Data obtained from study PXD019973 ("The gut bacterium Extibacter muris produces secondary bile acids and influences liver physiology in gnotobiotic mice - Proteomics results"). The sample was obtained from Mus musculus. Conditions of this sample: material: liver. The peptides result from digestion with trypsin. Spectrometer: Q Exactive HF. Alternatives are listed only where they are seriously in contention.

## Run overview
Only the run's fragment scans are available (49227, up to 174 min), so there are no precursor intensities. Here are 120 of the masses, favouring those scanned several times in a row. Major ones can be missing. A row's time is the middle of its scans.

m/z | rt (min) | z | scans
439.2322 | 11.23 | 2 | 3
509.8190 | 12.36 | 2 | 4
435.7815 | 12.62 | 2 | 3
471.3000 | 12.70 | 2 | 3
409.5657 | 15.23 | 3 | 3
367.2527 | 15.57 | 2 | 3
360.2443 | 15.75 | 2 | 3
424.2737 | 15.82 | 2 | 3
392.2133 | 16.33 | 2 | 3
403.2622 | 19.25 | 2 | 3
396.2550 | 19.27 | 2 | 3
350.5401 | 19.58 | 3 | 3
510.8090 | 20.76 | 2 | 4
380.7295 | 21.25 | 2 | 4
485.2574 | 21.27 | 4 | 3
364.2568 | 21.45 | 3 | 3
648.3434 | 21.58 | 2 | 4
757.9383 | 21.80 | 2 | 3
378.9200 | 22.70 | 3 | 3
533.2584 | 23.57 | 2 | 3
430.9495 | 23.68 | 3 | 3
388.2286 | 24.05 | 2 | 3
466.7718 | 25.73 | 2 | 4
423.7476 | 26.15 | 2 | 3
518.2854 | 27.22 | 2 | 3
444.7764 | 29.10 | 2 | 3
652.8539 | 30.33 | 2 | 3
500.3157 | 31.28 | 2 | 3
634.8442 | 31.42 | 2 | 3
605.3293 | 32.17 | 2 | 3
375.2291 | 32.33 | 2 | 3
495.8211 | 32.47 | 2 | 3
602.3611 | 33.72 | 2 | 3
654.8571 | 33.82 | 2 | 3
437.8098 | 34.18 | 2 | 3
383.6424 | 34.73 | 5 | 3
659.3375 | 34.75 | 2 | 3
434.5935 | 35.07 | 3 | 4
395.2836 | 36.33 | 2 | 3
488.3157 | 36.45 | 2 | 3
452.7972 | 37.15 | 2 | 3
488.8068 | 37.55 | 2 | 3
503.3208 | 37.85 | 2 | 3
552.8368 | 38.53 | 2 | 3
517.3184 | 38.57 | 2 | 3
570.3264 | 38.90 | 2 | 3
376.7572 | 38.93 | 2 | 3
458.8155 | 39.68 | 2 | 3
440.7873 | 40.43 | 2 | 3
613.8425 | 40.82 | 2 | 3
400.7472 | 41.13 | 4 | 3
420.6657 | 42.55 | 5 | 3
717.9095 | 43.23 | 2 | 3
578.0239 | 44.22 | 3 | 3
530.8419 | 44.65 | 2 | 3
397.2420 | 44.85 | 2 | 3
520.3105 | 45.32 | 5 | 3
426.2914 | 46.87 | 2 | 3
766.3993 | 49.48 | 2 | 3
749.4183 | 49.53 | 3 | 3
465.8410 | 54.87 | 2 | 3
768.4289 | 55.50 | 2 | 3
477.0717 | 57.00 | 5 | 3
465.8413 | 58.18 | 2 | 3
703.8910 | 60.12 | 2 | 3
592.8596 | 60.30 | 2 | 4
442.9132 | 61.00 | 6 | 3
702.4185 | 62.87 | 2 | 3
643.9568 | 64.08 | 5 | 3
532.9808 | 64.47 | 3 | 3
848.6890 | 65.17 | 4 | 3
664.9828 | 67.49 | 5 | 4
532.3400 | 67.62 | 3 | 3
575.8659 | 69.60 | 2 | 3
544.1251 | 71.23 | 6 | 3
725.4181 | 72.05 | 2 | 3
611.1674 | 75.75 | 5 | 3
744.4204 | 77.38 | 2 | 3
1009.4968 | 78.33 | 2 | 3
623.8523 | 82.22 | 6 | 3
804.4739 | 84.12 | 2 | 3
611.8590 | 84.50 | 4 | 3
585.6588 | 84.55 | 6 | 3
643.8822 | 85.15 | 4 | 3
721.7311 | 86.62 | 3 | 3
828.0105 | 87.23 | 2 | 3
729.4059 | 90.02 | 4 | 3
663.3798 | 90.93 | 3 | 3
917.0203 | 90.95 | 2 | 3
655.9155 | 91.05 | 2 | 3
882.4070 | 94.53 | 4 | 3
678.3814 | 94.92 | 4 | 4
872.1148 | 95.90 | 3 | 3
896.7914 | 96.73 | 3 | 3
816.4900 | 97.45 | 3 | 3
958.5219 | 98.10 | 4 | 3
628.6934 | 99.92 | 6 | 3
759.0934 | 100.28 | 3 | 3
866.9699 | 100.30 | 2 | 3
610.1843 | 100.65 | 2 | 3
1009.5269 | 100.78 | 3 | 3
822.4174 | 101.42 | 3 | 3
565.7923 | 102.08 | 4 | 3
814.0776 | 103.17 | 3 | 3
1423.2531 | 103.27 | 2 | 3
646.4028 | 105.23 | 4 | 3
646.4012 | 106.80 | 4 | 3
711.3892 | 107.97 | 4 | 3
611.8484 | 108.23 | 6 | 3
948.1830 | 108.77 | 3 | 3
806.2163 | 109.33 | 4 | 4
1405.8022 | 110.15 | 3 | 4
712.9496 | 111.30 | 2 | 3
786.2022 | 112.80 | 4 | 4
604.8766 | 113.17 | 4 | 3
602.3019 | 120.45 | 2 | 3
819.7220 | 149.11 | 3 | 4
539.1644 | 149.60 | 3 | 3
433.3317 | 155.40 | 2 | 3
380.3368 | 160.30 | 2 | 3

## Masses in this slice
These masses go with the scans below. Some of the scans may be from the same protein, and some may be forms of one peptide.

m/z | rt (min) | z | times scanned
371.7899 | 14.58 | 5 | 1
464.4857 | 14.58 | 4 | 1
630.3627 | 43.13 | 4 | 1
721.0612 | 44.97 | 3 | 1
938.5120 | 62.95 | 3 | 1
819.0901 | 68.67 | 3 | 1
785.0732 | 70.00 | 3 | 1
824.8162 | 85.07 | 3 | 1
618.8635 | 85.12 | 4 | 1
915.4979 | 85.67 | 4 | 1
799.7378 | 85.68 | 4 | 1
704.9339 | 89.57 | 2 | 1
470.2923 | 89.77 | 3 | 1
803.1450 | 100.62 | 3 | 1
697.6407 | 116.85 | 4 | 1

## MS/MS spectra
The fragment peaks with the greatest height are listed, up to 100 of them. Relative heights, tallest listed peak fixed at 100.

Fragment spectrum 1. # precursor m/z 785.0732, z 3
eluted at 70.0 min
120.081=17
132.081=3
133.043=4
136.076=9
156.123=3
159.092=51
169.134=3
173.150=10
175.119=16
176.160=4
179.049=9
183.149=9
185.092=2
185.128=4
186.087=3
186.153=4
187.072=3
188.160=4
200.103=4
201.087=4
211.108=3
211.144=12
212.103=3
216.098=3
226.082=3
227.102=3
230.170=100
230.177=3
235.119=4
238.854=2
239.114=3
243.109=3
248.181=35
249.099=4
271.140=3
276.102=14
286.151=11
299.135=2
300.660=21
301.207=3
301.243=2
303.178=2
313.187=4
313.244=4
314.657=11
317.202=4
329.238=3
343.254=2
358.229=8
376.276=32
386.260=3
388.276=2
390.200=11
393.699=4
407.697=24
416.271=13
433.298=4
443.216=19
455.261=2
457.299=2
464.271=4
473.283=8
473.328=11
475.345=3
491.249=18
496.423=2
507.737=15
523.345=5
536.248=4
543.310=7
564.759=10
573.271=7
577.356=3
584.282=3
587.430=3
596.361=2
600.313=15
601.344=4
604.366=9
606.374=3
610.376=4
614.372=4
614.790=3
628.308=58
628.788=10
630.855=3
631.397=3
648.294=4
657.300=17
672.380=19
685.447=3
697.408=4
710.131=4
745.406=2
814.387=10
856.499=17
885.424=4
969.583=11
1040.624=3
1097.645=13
Proposed sequence: (tmt)-C(cam)THWAEGGQGALALAQAVQR (secure, 99%)
Interpreted peaks: 230.170 -> tag ion; 628.308 -> b3; 159.092 -> Imm-W; 407.697 -> b4²⁺; 443.216 -> b5²⁺; 672.380 -> y6; 491.249 -> b2; 856.499 -> y8; 657.300 -> b10²⁺; 175.119 -> y1; 600.313 -> a3; 507.737 -> b6²⁺; 1097.645 -> y11; 969.583 -> y9; 390.200 -> b1; 314.657 -> b3²⁺; 286.151 -> y2-NH3; 564.759 -> b8²⁺; 628.788 -> b9²⁺; 814.387 -> b4; 473.283 -> y4; 648.294 -> b10-H2O²⁺; 601.344 -> y5; 536.248 -> b7²⁺; 200.103 -> int. AQ; 885.424 -> b5; 133.043 -> Imm-C(cam); 201.087 -> int. AE; 185.128 -> int. AL; 313.187 -> int. LAQ; 1040.624 -> y10; 187.072 -> int. EG; 271.140 -> int. AQA; 243.109 -> int. GGQ; 186.087 -> int. GQ; 239.114 -> int. TH; 303.178 -> y2

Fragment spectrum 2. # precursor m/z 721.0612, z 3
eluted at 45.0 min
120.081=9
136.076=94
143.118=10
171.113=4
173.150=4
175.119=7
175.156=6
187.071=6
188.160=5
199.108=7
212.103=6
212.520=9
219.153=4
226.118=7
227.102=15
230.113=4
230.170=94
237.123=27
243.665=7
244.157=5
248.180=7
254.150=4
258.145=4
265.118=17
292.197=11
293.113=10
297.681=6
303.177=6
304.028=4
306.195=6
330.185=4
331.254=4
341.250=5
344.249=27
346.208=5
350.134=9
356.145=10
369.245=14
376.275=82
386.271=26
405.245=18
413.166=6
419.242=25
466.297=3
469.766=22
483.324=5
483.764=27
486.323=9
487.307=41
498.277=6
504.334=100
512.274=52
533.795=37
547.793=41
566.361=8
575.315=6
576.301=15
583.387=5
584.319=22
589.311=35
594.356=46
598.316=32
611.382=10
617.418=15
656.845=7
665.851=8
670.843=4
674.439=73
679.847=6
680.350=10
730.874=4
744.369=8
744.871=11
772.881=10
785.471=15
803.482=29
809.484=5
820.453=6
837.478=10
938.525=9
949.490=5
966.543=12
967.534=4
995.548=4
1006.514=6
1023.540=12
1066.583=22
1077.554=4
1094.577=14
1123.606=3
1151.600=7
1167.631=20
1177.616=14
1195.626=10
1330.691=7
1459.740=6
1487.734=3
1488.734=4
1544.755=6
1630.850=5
Proposed sequence: (tmt)-RPQPEEGATYEGIQK(tmt) (secure, 99%)
Interpreted peaks: 504.334 -> y2; 136.076 -> Imm-Y; 230.170 -> tag ion; 376.275 -> y1; 674.439 -> y4; 512.274 -> b7²⁺; 594.356 -> b3-NH3; 547.793 -> b8²⁺; 487.307 -> y2-NH3; 589.311 -> b9-H2O²⁺; 598.316 -> b9²⁺; 803.482 -> y5; 237.123 -> int. TY-CO; 483.764 -> b6²⁺; 386.271 -> b1; 419.242 -> b5²⁺; 1066.583 -> a8; 1167.631 -> a9; 265.118 -> int. TY; 617.418 -> y3; 785.471 -> y5-H2O; 227.102 -> int. PE; 1177.616 -> b9-H2O; 1094.577 -> b8; 966.543 -> y6; 1023.540 -> b7; 744.871 -> b11²⁺ iso1; 143.118 -> int. GI-CO; 356.145 -> int. PEE; 611.382 -> b3; 293.113 -> int. YE; 837.478 -> b5; 772.881 -> b12²⁺; 1195.626 -> b9; 350.134 -> int. YEG; 486.323 -> y2-H2O; 744.369 -> b11²⁺; 226.118 -> int. PQ; 199.108 -> int. PE-CO; 1459.740 -> a11; 212.103 -> int. GAT-H2O; 297.681 -> b3-NH3²⁺; 187.071 -> int. EG; 413.166 -> int. PEEG; 306.195 -> b3²⁺; 679.847 -> b10²⁺; 1544.755 -> b12; 820.453 -> b5-NH3; 1006.514 -> b7-NH3; 809.484 -> a5; 583.387 -> a3; 949.490 -> b6-NH3; 244.157 -> y2-NH3²⁺; 346.208 -> b4-NH3²⁺; 483.324 -> b2; 670.843 -> b10-H2O²⁺; 1488.734 -> b11 iso1; 1077.554 -> b8-NH3; 171.113 -> int. GI; 995.548 -> a7; 230.113 -> int. GAT; 1487.734 -> b11; 466.297 -> b2-NH3

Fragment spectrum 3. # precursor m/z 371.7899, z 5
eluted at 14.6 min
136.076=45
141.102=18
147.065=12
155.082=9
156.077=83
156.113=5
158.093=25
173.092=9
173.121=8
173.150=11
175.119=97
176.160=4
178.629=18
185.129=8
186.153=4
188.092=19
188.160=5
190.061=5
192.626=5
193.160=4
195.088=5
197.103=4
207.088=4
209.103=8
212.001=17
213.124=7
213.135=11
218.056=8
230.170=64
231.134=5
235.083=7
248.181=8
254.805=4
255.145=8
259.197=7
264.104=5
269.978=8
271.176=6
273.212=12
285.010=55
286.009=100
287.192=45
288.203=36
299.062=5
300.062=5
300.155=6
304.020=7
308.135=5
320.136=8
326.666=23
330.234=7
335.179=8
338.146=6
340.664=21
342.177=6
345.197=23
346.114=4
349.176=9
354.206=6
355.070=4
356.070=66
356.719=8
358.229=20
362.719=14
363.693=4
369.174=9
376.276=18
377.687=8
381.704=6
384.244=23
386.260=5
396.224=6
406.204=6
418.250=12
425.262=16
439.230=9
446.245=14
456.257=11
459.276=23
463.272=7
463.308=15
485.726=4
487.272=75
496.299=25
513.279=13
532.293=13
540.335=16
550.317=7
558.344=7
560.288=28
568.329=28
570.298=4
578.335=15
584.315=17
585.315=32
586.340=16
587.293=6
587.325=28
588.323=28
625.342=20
Proposed sequence: (tmt)-DTNHGPQNHEAHLR (secure, 99%)
Interpreted peaks: 175.119 -> y1; 230.170 -> tag ion; 288.203 -> y2; 560.288 -> b3; 496.299 -> y4; 158.093 -> y1-NH3; 345.197 -> b1; 340.664 -> b4-NH3²⁺; 625.342 -> y5; 425.262 -> y3; 446.245 -> b2; 532.293 -> a3; 418.250 -> a2; 213.135 -> y3²⁺; 349.176 -> b4²⁺; 369.174 -> b5-NH3²⁺; 377.687 -> b5²⁺; 320.136 -> int. HEA-H2O; 338.146 -> int. HEA; 271.176 -> y2-NH3; 381.704 -> y6²⁺; 254.805 -> y6³⁺

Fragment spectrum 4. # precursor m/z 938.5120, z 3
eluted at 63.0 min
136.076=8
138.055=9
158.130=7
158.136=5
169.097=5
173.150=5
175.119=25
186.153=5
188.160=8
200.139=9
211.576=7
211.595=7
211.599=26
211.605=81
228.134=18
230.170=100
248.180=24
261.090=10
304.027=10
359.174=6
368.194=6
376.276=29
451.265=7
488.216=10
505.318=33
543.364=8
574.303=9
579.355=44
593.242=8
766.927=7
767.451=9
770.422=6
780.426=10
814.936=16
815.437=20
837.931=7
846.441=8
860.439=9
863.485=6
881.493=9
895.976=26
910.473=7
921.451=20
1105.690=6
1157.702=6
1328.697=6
Proposed sequence: (tmt)-K(tmt)LRGEDGESEC(cam)VINYVEK(tmt) as its M+1 isotope (probable, 90%)
Interpreted peaks: 230.170 -> tag ion; 579.355 -> b6²⁺; 505.318 -> y2; 376.276 -> y1; 780.426 -> b10²⁺; 881.493 -> y5; 860.439 -> b11²⁺; 767.451 -> y4; 136.076 -> Imm-Y; 1157.702 -> b6; 863.485 -> y5-H2O

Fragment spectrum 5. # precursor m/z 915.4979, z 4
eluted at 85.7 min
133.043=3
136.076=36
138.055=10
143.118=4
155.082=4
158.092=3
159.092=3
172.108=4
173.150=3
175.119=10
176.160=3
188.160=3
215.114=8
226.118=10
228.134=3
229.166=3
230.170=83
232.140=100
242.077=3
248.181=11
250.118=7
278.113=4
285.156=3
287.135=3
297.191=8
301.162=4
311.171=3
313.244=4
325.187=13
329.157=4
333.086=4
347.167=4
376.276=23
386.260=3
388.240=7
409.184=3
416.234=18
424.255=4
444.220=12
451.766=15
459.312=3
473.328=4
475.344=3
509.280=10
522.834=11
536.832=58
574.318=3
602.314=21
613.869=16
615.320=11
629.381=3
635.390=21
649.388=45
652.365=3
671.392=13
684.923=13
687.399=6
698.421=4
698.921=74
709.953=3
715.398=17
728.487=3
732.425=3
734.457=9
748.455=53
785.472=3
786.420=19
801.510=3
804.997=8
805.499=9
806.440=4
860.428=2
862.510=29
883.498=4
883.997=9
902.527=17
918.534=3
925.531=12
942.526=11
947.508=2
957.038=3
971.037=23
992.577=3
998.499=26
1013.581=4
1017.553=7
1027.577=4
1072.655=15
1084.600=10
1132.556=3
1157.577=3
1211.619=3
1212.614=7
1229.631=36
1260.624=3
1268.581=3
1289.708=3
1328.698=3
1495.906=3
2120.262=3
Proposed sequence: (tmt)-GEWIK(tmt)PGAVVIDC(cam)GINYVPDDTK(tmt)PN(deam)GR (secure, 99%)
Interpreted peaks: 232.140 -> y2; 230.170 -> tag ion; 698.921 -> b9²⁺; 536.832 -> b5²⁺; 748.455 -> b10²⁺; 649.388 -> b8²⁺; 1229.631 -> y9; 136.076 -> Imm-Y; 862.510 -> b12²⁺; 971.037 -> b14²⁺; 602.314 -> b3; 786.420 -> int. PDDTK(tmt); 416.234 -> b2; 902.527 -> y6; 715.398 -> b4; 613.869 -> b7²⁺; 1072.655 -> b5; 451.766 -> y6²⁺; 671.392 -> int. DTK(tmt)P; 325.187 -> int. PGAV; 444.220 -> y4; 615.320 -> y9²⁺; 942.526 -> b13²⁺; 226.118 -> int. PGA; 175.119 -> y1; 509.280 -> y7²⁺; 1084.600 -> b16²⁺; 805.499 -> b11²⁺ iso1; 804.997 -> b11²⁺; 215.114 -> y2-NH3; 1017.553 -> y7; 1212.614 -> y9-NH3; 250.118 -> int. NY-CO; 388.240 -> a2; 687.399 -> a4; 424.255 -> int. PGAVV; 333.086 -> int. DC(cam)G; 347.167 -> y3; 1027.577 -> b15²⁺; 278.113 -> int. NY; 155.082 -> int. PG; 329.157 -> y3-H2O; 228.134 -> int. IN; 133.043 -> Imm-C(cam); 459.312 -> int. TK(tmt); 285.156 -> int. GIN; 574.318 -> a3; 1495.906 -> b10; 1211.619 -> y9-H2O; 158.092 -> y1-NH3; 159.092 -> Imm-W; 1328.698 -> y10

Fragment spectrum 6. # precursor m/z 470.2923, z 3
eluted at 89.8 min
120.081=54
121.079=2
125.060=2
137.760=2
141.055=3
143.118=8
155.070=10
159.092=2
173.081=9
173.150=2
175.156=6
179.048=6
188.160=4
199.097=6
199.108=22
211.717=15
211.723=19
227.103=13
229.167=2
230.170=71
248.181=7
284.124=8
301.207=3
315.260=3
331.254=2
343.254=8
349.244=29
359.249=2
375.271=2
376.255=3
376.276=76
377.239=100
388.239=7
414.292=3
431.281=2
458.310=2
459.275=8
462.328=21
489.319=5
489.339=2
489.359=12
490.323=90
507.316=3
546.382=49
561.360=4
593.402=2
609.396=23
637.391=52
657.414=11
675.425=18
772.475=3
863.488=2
Proposed sequence: (tmt)-FLFPEGIK(tmt) (secure, 99%)
Interpreted peaks: 377.239 -> b1; 490.323 -> b2; 376.276 -> y1; 230.170 -> tag ion; 120.081 -> Imm-F; 637.391 -> b3; 546.382 -> y3; 349.244 -> a1; 609.396 -> a3; 199.108 -> int. PE-CO; 462.328 -> a2; 675.425 -> y4; 227.103 -> int. PE; 489.359 -> y2; 657.414 -> y4-H2O; 284.124 -> int. PEG; 772.475 -> y5; 863.488 -> b5; 359.249 -> y1-NH3

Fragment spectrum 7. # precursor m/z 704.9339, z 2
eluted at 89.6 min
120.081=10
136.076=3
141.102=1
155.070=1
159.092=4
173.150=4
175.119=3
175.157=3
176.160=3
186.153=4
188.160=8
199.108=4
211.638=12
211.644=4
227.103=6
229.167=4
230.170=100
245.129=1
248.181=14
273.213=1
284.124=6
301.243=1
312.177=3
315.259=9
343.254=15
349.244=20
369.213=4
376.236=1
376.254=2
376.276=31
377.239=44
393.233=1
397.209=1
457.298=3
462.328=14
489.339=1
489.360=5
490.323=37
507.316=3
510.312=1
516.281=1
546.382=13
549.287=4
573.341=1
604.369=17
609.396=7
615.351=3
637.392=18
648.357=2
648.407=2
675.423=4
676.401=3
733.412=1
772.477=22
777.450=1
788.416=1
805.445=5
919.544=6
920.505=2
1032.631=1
The same neutral mass as scan 6, in a different charge state and at about the same time. Recurring here: scan 6's b1, b2, b3, y1, y2, y3, y4 and y5.
Proposed sequence: (tmt)-FLFPEGIK(tmt) (secure, 99%)
Interpreted peaks: 230.170 -> tag ion; 377.239 -> b1; 490.323 -> b2; 376.276 -> y1; 772.477 -> y5; 349.244 -> a1; 637.392 -> b3; 462.328 -> a2; 546.382 -> y3; 120.081 -> Imm-F; 609.396 -> a3; 919.544 -> y6; 284.124 -> int. PEG; 227.103 -> int. PE; 489.360 -> y2; 675.423 -> y4; 199.108 -> int. PE-CO; 920.505 -> b6; 1032.631 -> y7; 245.129 -> int. FP; 397.209 -> int. PEGI

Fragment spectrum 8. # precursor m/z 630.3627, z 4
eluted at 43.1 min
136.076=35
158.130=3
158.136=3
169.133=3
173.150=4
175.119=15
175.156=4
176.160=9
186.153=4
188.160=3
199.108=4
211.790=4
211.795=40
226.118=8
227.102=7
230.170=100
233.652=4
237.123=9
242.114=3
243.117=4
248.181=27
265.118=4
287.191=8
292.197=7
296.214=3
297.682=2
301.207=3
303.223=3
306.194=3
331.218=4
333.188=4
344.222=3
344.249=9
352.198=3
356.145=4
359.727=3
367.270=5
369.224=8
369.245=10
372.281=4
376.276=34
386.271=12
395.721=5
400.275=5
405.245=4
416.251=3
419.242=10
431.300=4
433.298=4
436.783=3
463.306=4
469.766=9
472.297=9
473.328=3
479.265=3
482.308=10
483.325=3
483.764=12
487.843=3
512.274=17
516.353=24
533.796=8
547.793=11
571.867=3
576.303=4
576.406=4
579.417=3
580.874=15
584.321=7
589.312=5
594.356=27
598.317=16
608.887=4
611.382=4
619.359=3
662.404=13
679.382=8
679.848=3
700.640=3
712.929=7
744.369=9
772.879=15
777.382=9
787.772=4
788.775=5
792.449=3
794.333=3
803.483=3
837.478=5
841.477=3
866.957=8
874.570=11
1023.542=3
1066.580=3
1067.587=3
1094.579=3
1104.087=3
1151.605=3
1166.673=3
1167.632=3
Relative to scan 2, this peptide measures about 357.26 Da heavier. Recurring here: scan 2's b7²⁺, b8, b8²⁺, b9²⁺, b10²⁺, b11²⁺, b12²⁺ and y1.
Proposed sequence: (tmt)-RPQPEEGATYEGIQK(tmt)K(tmt) (secure, 99%)
Interpreted peaks: 230.170 -> tag ion; 136.076 -> Imm-Y; 376.276 -> y1; 594.356 -> b3-NH3; 516.353 -> y5²⁺; 512.274 -> b7²⁺; 598.317 -> b9²⁺; 580.874 -> y6²⁺; 772.879 -> b12²⁺; 662.404 -> y7²⁺; 386.271 -> b1; 483.764 -> b6²⁺; 547.793 -> b8²⁺; 419.242 -> b5²⁺; 744.369 -> b11²⁺; 712.929 -> y8²⁺; 589.312 -> b9-H2O²⁺; 837.478 -> b5; 367.270 -> y2²⁺; 431.300 -> y3²⁺; 233.652 -> b2-NH3²⁺; 356.145 -> int. PEE; 611.382 -> b3; 487.843 -> y4²⁺; 679.848 -> b10²⁺; 1023.542 -> b7; 1067.587 -> a8 iso1; 841.477 -> y11²⁺; 1094.579 -> b8; 1066.580 -> a8; 571.867 -> y6-H2O²⁺; 306.194 -> b3²⁺; 483.325 -> b2; 297.682 -> b3-NH3²⁺

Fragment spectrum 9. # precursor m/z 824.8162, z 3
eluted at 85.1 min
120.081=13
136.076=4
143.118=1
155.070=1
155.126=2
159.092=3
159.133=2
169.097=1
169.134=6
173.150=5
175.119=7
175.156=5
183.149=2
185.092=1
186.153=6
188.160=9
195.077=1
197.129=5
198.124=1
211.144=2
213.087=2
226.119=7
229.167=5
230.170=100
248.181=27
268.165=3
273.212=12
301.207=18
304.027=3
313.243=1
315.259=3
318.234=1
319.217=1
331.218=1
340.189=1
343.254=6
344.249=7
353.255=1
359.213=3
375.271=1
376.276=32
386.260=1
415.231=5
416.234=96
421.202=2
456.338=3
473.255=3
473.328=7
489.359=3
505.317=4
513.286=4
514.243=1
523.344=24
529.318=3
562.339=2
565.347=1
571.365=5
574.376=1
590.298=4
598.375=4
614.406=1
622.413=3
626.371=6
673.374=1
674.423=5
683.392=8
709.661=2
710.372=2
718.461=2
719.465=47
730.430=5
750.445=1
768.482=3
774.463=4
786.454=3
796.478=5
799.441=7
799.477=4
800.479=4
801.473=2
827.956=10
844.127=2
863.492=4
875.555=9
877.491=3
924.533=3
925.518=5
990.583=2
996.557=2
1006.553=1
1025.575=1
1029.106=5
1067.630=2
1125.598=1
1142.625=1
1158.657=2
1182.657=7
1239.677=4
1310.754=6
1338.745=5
Proposed sequence: (tmt)-ADPLGLEAEK(tmt)DGVPVFK(tmt) (secure, 99%)
Interpreted peaks: 230.170 -> tag ion; 416.234 -> b2; 719.465 -> y4; 376.276 -> y1; 523.344 -> y2; 301.207 -> b1; 120.081 -> Imm-F; 273.212 -> a1; 827.956 -> b12²⁺; 875.555 -> y6; 683.392 -> b5; 799.441 -> b11²⁺; 626.371 -> b4; 169.134 -> int. VP-CO; 1029.106 -> y15²⁺; 925.518 -> b7; 674.423 -> y8²⁺; 197.129 -> int. VP; 796.478 -> b6; 730.430 -> y9-NH3²⁺; 774.463 -> y10²⁺; 598.375 -> a4; 513.286 -> b3; 268.165 -> int. PLG; 877.491 -> b13²⁺; 622.413 -> y3; 768.482 -> a6; 183.149 -> int. PL-CO; 211.144 -> int. PL; 990.583 -> y7; 213.087 -> int. DP; 996.557 -> b8; 1125.598 -> b9; 185.092 -> int. DP-CO; 673.374 -> int. AEK(tmt)D

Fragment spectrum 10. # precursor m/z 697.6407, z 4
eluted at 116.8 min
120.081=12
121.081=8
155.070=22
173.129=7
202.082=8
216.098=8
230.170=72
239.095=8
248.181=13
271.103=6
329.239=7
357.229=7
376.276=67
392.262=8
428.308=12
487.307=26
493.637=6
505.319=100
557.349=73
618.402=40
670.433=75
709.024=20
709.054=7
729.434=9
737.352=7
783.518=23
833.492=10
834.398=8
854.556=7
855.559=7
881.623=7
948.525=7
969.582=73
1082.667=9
Proposed sequence: (tmt)-VVELLADIVQNSSLEDSQIEK(tmt) (secure, 99%)
Interpreted peaks: 505.319 -> y2; 670.433 -> b4; 969.582 -> b7; 557.349 -> b3; 230.170 -> tag ion; 376.276 -> y1; 618.402 -> y3; 487.307 -> y2-H2O; 783.518 -> b5; 428.308 -> b2; 833.492 -> y5; 729.434 -> y4-NH3; 1082.667 -> b8; 216.098 -> int. SQ; 202.082 -> int. NS; 329.239 -> b1; 855.559 -> b6 iso1; 854.556 -> b6; 948.525 -> y6

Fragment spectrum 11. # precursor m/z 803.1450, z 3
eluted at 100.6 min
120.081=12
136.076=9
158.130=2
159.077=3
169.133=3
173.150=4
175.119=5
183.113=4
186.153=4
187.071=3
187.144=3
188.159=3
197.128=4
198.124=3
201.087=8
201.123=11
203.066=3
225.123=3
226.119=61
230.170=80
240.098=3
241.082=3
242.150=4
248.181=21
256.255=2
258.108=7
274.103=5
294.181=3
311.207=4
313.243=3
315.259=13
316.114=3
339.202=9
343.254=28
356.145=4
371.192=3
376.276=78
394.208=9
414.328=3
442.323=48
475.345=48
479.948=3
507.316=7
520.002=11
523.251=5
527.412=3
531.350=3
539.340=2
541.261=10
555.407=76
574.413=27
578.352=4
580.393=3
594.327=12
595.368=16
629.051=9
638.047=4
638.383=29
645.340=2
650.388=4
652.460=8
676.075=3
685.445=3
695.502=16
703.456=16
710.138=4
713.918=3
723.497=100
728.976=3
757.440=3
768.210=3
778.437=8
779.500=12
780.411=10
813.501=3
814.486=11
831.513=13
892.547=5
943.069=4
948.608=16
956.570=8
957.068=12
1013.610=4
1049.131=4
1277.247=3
Proposed sequence: (tmt)-LVLPAPQISDAELQEVVK(tmt) (secure, 99%)
Interpreted peaks: 723.497 -> b5; 230.170 -> tag ion; 376.276 -> y1; 555.407 -> b3; 226.119 -> int. PQ; 442.323 -> b2; 475.345 -> y2; 343.254 -> b1; 574.413 -> y3; 695.502 -> a5; 948.608 -> b7; 703.456 -> y4; 831.513 -> y5; 315.259 -> a1; 594.327 -> int. PAPQIS; 814.486 -> y5-NH3; 201.123 -> int. IS; 541.261 -> int. PQISD; 339.202 -> int. PQI; 394.208 -> int. PAPQ; 201.087 -> int. AE; 652.460 -> b4; 258.108 -> int. QE; 274.103 -> int. SDA; 183.113 -> int. IS-H2O; 242.150 -> int. QI; 371.192 -> int. ELQ; 414.328 -> a2; 527.412 -> a3; 240.098 -> int. QE-H2O; 187.071 -> int. DA; 316.114 -> int. DAE; 159.077 -> int. DA-CO; 813.501 -> y5-H2O; 203.066 -> int. SD; 198.124 -> int. PQ-CO; 685.445 -> y4-H2O

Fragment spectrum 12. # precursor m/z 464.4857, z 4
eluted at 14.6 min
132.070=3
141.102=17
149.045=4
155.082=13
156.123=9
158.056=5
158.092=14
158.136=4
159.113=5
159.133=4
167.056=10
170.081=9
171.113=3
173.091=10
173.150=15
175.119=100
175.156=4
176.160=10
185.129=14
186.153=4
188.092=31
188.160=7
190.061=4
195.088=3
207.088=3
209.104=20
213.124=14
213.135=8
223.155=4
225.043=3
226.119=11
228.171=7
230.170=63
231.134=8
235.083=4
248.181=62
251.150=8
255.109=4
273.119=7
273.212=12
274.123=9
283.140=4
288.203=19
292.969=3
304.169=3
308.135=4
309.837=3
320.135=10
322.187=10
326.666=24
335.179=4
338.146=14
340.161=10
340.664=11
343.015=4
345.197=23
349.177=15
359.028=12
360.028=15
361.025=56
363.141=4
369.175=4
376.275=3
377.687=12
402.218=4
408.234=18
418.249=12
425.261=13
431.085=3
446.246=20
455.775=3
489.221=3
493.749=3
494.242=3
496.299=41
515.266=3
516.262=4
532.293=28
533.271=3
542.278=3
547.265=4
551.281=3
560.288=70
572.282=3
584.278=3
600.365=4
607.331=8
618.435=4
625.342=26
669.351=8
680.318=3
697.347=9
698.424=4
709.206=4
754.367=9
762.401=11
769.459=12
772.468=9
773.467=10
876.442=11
The same neutral mass as scan 3, at another charge and at about the same time. The peaks in common include that scan's b4²⁺, b5²⁺, y1, y2, y3, y3²⁺, y4 and y5.
Proposed sequence: (tmt)-DTNHGPQNHEAHLR (secure, 99%)
Interpreted peaks: 175.119 -> y1; 560.288 -> b3; 230.170 -> tag ion; 496.299 -> y4; 532.293 -> a3; 625.342 -> y5; 345.197 -> b1; 209.104 -> int. AH; 446.246 -> b2; 288.203 -> y2; 408.234 -> y3-NH3; 349.177 -> b4²⁺; 158.092 -> y1-NH3; 338.146 -> int. HEA; 155.082 -> int. GP; 425.261 -> y3; 377.687 -> b5²⁺; 418.249 -> a2; 226.119 -> int. PQ; 340.664 -> b4-NH3²⁺; 876.442 -> y7; 762.401 -> y6; 320.135 -> int. HEA-H2O; 340.161 -> int. PQN; 322.187 -> int. AHL; 697.347 -> b4; 754.367 -> b5; 669.351 -> a4; 607.331 -> y5-H2O; 251.150 -> int. HL; 213.135 -> y3²⁺; 369.175 -> b5-NH3²⁺; 283.140 -> int. GPQ; 223.155 -> int. HL-CO; 547.265 -> b8²⁺; 195.088 -> int. HG; 542.278 -> b3-H2O; 493.749 -> y8-H2O²⁺; 680.318 -> b10²⁺; 551.281 -> y9²⁺; 494.242 -> y8-NH3²⁺; 304.169 -> y5-H2O²⁺

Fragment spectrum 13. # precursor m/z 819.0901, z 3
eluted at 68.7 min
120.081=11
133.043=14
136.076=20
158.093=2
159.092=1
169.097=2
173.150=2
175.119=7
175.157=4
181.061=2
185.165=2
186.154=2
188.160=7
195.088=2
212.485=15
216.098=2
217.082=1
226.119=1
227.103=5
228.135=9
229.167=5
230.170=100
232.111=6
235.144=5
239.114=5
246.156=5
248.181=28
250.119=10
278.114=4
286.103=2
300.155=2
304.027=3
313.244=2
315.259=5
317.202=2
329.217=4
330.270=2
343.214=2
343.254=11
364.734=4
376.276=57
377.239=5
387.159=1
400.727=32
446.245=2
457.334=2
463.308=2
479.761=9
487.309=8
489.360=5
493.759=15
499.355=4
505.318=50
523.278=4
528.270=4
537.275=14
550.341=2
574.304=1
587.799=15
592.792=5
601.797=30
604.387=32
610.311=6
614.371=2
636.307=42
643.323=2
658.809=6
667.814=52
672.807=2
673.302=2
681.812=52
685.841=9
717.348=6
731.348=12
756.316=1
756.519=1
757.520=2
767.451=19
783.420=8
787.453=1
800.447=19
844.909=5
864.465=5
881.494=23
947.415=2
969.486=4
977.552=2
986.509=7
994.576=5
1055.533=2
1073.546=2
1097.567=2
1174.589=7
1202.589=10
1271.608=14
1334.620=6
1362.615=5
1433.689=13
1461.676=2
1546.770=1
Proposed sequence: (tmt)-LRGEDGESEC(cam)VINYVEK(tmt) (secure, 99%)
Interpreted peaks: 230.170 -> tag ion; 376.276 -> y1; 681.812 -> b10²⁺; 505.318 -> y2; 400.727 -> b5²⁺; 604.387 -> y3; 601.797 -> b9²⁺; 881.494 -> y5; 136.076 -> Imm-Y; 767.451 -> y4; 800.447 -> b5; 493.759 -> b7²⁺; 133.043 -> Imm-C(cam); 537.275 -> b8²⁺; 1433.689 -> a11; 731.348 -> b11²⁺; 343.254 -> b1; 250.119 -> int. NY-CO; 1202.589 -> b9; 228.135 -> int. IN; 783.420 -> b5-NH3; 487.309 -> y2-H2O; 1174.589 -> a9; 986.509 -> b7; 1334.620 -> a10; 994.576 -> y6; 1362.615 -> b10; 315.259 -> a1; 592.792 -> b9-H2O²⁺; 844.909 -> b13²⁺; 864.465 -> y5-NH3; 499.355 -> b2; 969.486 -> b7-NH3; 278.114 -> int. NY; 528.270 -> b8-H2O²⁺; 1073.546 -> b8; 673.302 -> b10-NH3²⁺; 1461.676 -> b11; 672.807 -> b10-H2O²⁺; 1055.533 -> b8-H2O; 343.214 -> b4²⁺; 977.552 -> y6-NH3; 217.082 -> int. ES

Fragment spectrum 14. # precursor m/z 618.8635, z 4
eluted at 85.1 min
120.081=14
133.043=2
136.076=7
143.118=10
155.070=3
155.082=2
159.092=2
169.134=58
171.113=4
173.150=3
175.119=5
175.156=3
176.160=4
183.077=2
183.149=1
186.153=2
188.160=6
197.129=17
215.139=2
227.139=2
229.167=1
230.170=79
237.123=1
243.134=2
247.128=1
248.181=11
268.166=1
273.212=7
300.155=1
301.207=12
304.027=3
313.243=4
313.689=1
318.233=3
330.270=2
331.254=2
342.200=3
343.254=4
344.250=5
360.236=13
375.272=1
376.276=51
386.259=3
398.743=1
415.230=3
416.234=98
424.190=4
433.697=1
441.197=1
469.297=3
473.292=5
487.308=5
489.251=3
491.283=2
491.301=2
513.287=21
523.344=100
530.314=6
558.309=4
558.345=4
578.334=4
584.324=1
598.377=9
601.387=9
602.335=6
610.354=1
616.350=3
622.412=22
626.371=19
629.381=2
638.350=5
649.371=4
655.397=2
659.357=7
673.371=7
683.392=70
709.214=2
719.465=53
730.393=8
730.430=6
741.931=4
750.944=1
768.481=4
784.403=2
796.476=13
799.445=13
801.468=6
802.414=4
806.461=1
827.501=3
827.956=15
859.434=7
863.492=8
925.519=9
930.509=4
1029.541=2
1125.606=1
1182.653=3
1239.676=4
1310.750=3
Same neutral mass as scan 9, in a different charge state and at about the same time. The peaks in common include that scan's b7, b9, b11²⁺, b12²⁺, y1, y2, y3 and y4.
Proposed sequence: (tmt)-ADPLGLEAEK(tmt)DGVPVFK(tmt) (secure, 99%)
Interpreted peaks: 523.344 -> y2; 416.234 -> b2; 230.170 -> tag ion; 683.392 -> b5; 169.134 -> int. VP-CO; 719.465 -> y4; 376.276 -> y1; 622.412 -> y3; 513.287 -> b3; 626.371 -> b4; 197.129 -> int. VP; 827.956 -> b12²⁺; 120.081 -> Imm-F; 799.445 -> b11²⁺; 796.476 -> b6; 360.236 -> y4²⁺; 301.207 -> b1; 143.118 -> int. LG-CO; 598.377 -> a4; 925.519 -> b7; 273.212 -> a1; 659.357 -> int. EK(tmt)DG; 673.371 -> int. AEK(tmt)D; 602.335 -> int. EK(tmt)D; 530.314 -> int. K(tmt)DG; 730.430 -> y9-NH3²⁺; 473.292 -> int. K(tmt)D; 487.308 -> int. EK(tmt); 558.345 -> int. AEK(tmt); 768.481 -> a6; 171.113 -> int. LG; 741.931 -> b10²⁺; 469.297 -> int. EK(tmt)-H2O; 629.381 -> int. K(tmt)DGV; 243.134 -> int. LE; 655.397 -> a5; 215.139 -> int. LE-CO; 584.324 -> int. EK(tmt)D-H2O; 300.155 -> int. GLE; 1125.606 -> b9; 268.166 -> int. PLG

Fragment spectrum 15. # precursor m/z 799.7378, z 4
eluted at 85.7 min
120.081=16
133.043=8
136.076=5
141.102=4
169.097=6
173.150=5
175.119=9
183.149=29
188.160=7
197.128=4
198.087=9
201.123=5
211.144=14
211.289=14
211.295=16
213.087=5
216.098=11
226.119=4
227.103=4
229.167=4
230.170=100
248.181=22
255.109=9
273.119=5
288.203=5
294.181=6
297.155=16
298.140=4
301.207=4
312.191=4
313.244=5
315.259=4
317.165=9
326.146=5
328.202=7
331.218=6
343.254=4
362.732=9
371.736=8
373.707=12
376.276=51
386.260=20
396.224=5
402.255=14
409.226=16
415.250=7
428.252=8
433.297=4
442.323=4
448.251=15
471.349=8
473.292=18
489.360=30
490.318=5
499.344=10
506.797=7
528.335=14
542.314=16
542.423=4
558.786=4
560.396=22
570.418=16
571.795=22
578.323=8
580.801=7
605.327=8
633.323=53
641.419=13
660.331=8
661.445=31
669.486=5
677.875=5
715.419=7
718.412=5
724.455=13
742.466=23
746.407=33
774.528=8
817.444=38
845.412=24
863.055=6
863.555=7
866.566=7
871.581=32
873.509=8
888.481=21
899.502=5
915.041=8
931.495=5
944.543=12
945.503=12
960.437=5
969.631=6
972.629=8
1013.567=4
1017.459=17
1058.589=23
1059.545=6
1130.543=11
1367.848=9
Proposed sequence: (tmt)-TAAC(cam)LAAGNTVVIK(tmt)PAQVTPLTALK(tmt) (probable, 90%)
Interpreted peaks: 230.170 -> tag ion; 633.323 -> b4; 376.276 -> y1; 817.444 -> b6; 746.407 -> b5; 871.581 -> y6; 661.445 -> y4; 489.360 -> y2; 560.396 -> y3; 888.481 -> b7; 473.292 -> b3; 570.418 -> int. VIK(tmt); 297.155 -> int. PAQ; 402.255 -> b2; 945.503 -> b8; 1367.848 -> y11; 255.109 -> int. GNT-H2O; 605.327 -> a4; 972.629 -> y7; 471.349 -> y2-H2O; 915.041 -> b14²⁺; 774.528 -> y5; 133.043 -> Imm-C(cam); 863.555 -> y12²⁺ iso1; 331.218 -> b1; 294.181 -> int. TPL-H2O; 863.055 -> y12²⁺; 1059.545 -> b9; 669.486 -> int. VVIK(tmt); 718.412 -> a5; 396.224 -> int. PAQV; 273.119 -> int. GNT; 312.191 -> int. TPL

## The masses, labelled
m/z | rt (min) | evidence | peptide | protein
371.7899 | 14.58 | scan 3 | (tmt)-DTNHGPQNHEAHLR | Aldh1l1
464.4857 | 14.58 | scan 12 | (tmt)-DTNHGPQNHEAHLR | Aldh1l1
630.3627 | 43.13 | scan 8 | (tmt)-RPQPEEGATYEGIQK(tmt)K(tmt) | Aldh1l1
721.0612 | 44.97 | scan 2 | (tmt)-RPQPEEGATYEGIQK(tmt) | Aldh1l1
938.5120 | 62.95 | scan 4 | (tmt)-K(tmt)LRGEDGESEC(cam)VINYVEK(tmt) as its M+1 isotope | Aldh1l1
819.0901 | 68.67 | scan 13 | (tmt)-LRGEDGESEC(cam)VINYVEK(tmt) | Aldh1l1
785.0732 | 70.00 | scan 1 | (tmt)-C(cam)THWAEGGQGALALAQAVQR | Mthfd1
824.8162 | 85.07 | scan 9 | (tmt)-ADPLGLEAEK(tmt)DGVPVFK(tmt) | Aldh1l1
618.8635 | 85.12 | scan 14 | (tmt)-ADPLGLEAEK(tmt)DGVPVFK(tmt) | Aldh1l1
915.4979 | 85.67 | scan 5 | (tmt)-GEWIK(tmt)PGAVVIDC(cam)GINYVPDDTK(tmt)PN(deam)GR | Mthfd1
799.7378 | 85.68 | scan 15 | (tmt)-TAAC(cam)LAAGNTVVIK(tmt)PAQVTPLTALK(tmt) | Aldh1l1
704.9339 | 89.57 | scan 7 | (tmt)-FLFPEGIK(tmt) | Aldh1l1 (or a close relative)
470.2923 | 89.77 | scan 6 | (tmt)-FLFPEGIK(tmt) | Aldh1l1 (or a close relative)
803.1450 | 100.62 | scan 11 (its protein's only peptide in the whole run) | (tmt)-LVLPAPQISDAELQEVVK(tmt) | Cdc5l (rests on one peptide)
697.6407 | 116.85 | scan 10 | (tmt)-VVELLADIVQNSSLEDSQIEK(tmt) | Uqcrc1

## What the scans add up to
- Scans 1 and 5: 2 peptides of C-1-tetrahydrofolate synthase, cytoplasmic (Mthfd1, Q922D8). These scans cover residues 224-250 and 785-804 of its 935 residues.
- Scans 2, 3, 4, 6, 7, 8, 9, 12, 13, 14 and 15: 8 peptides of Cytosolic 10-formyltetrahydrofolate dehydrogenase (Aldh1l1, Q8R0Y6). These scans cover residues 39-55, 167-174, 191-206, 394-411, 584-608 and 743-756 of its 902 residues. 1 of the peptides could also come from a close relative.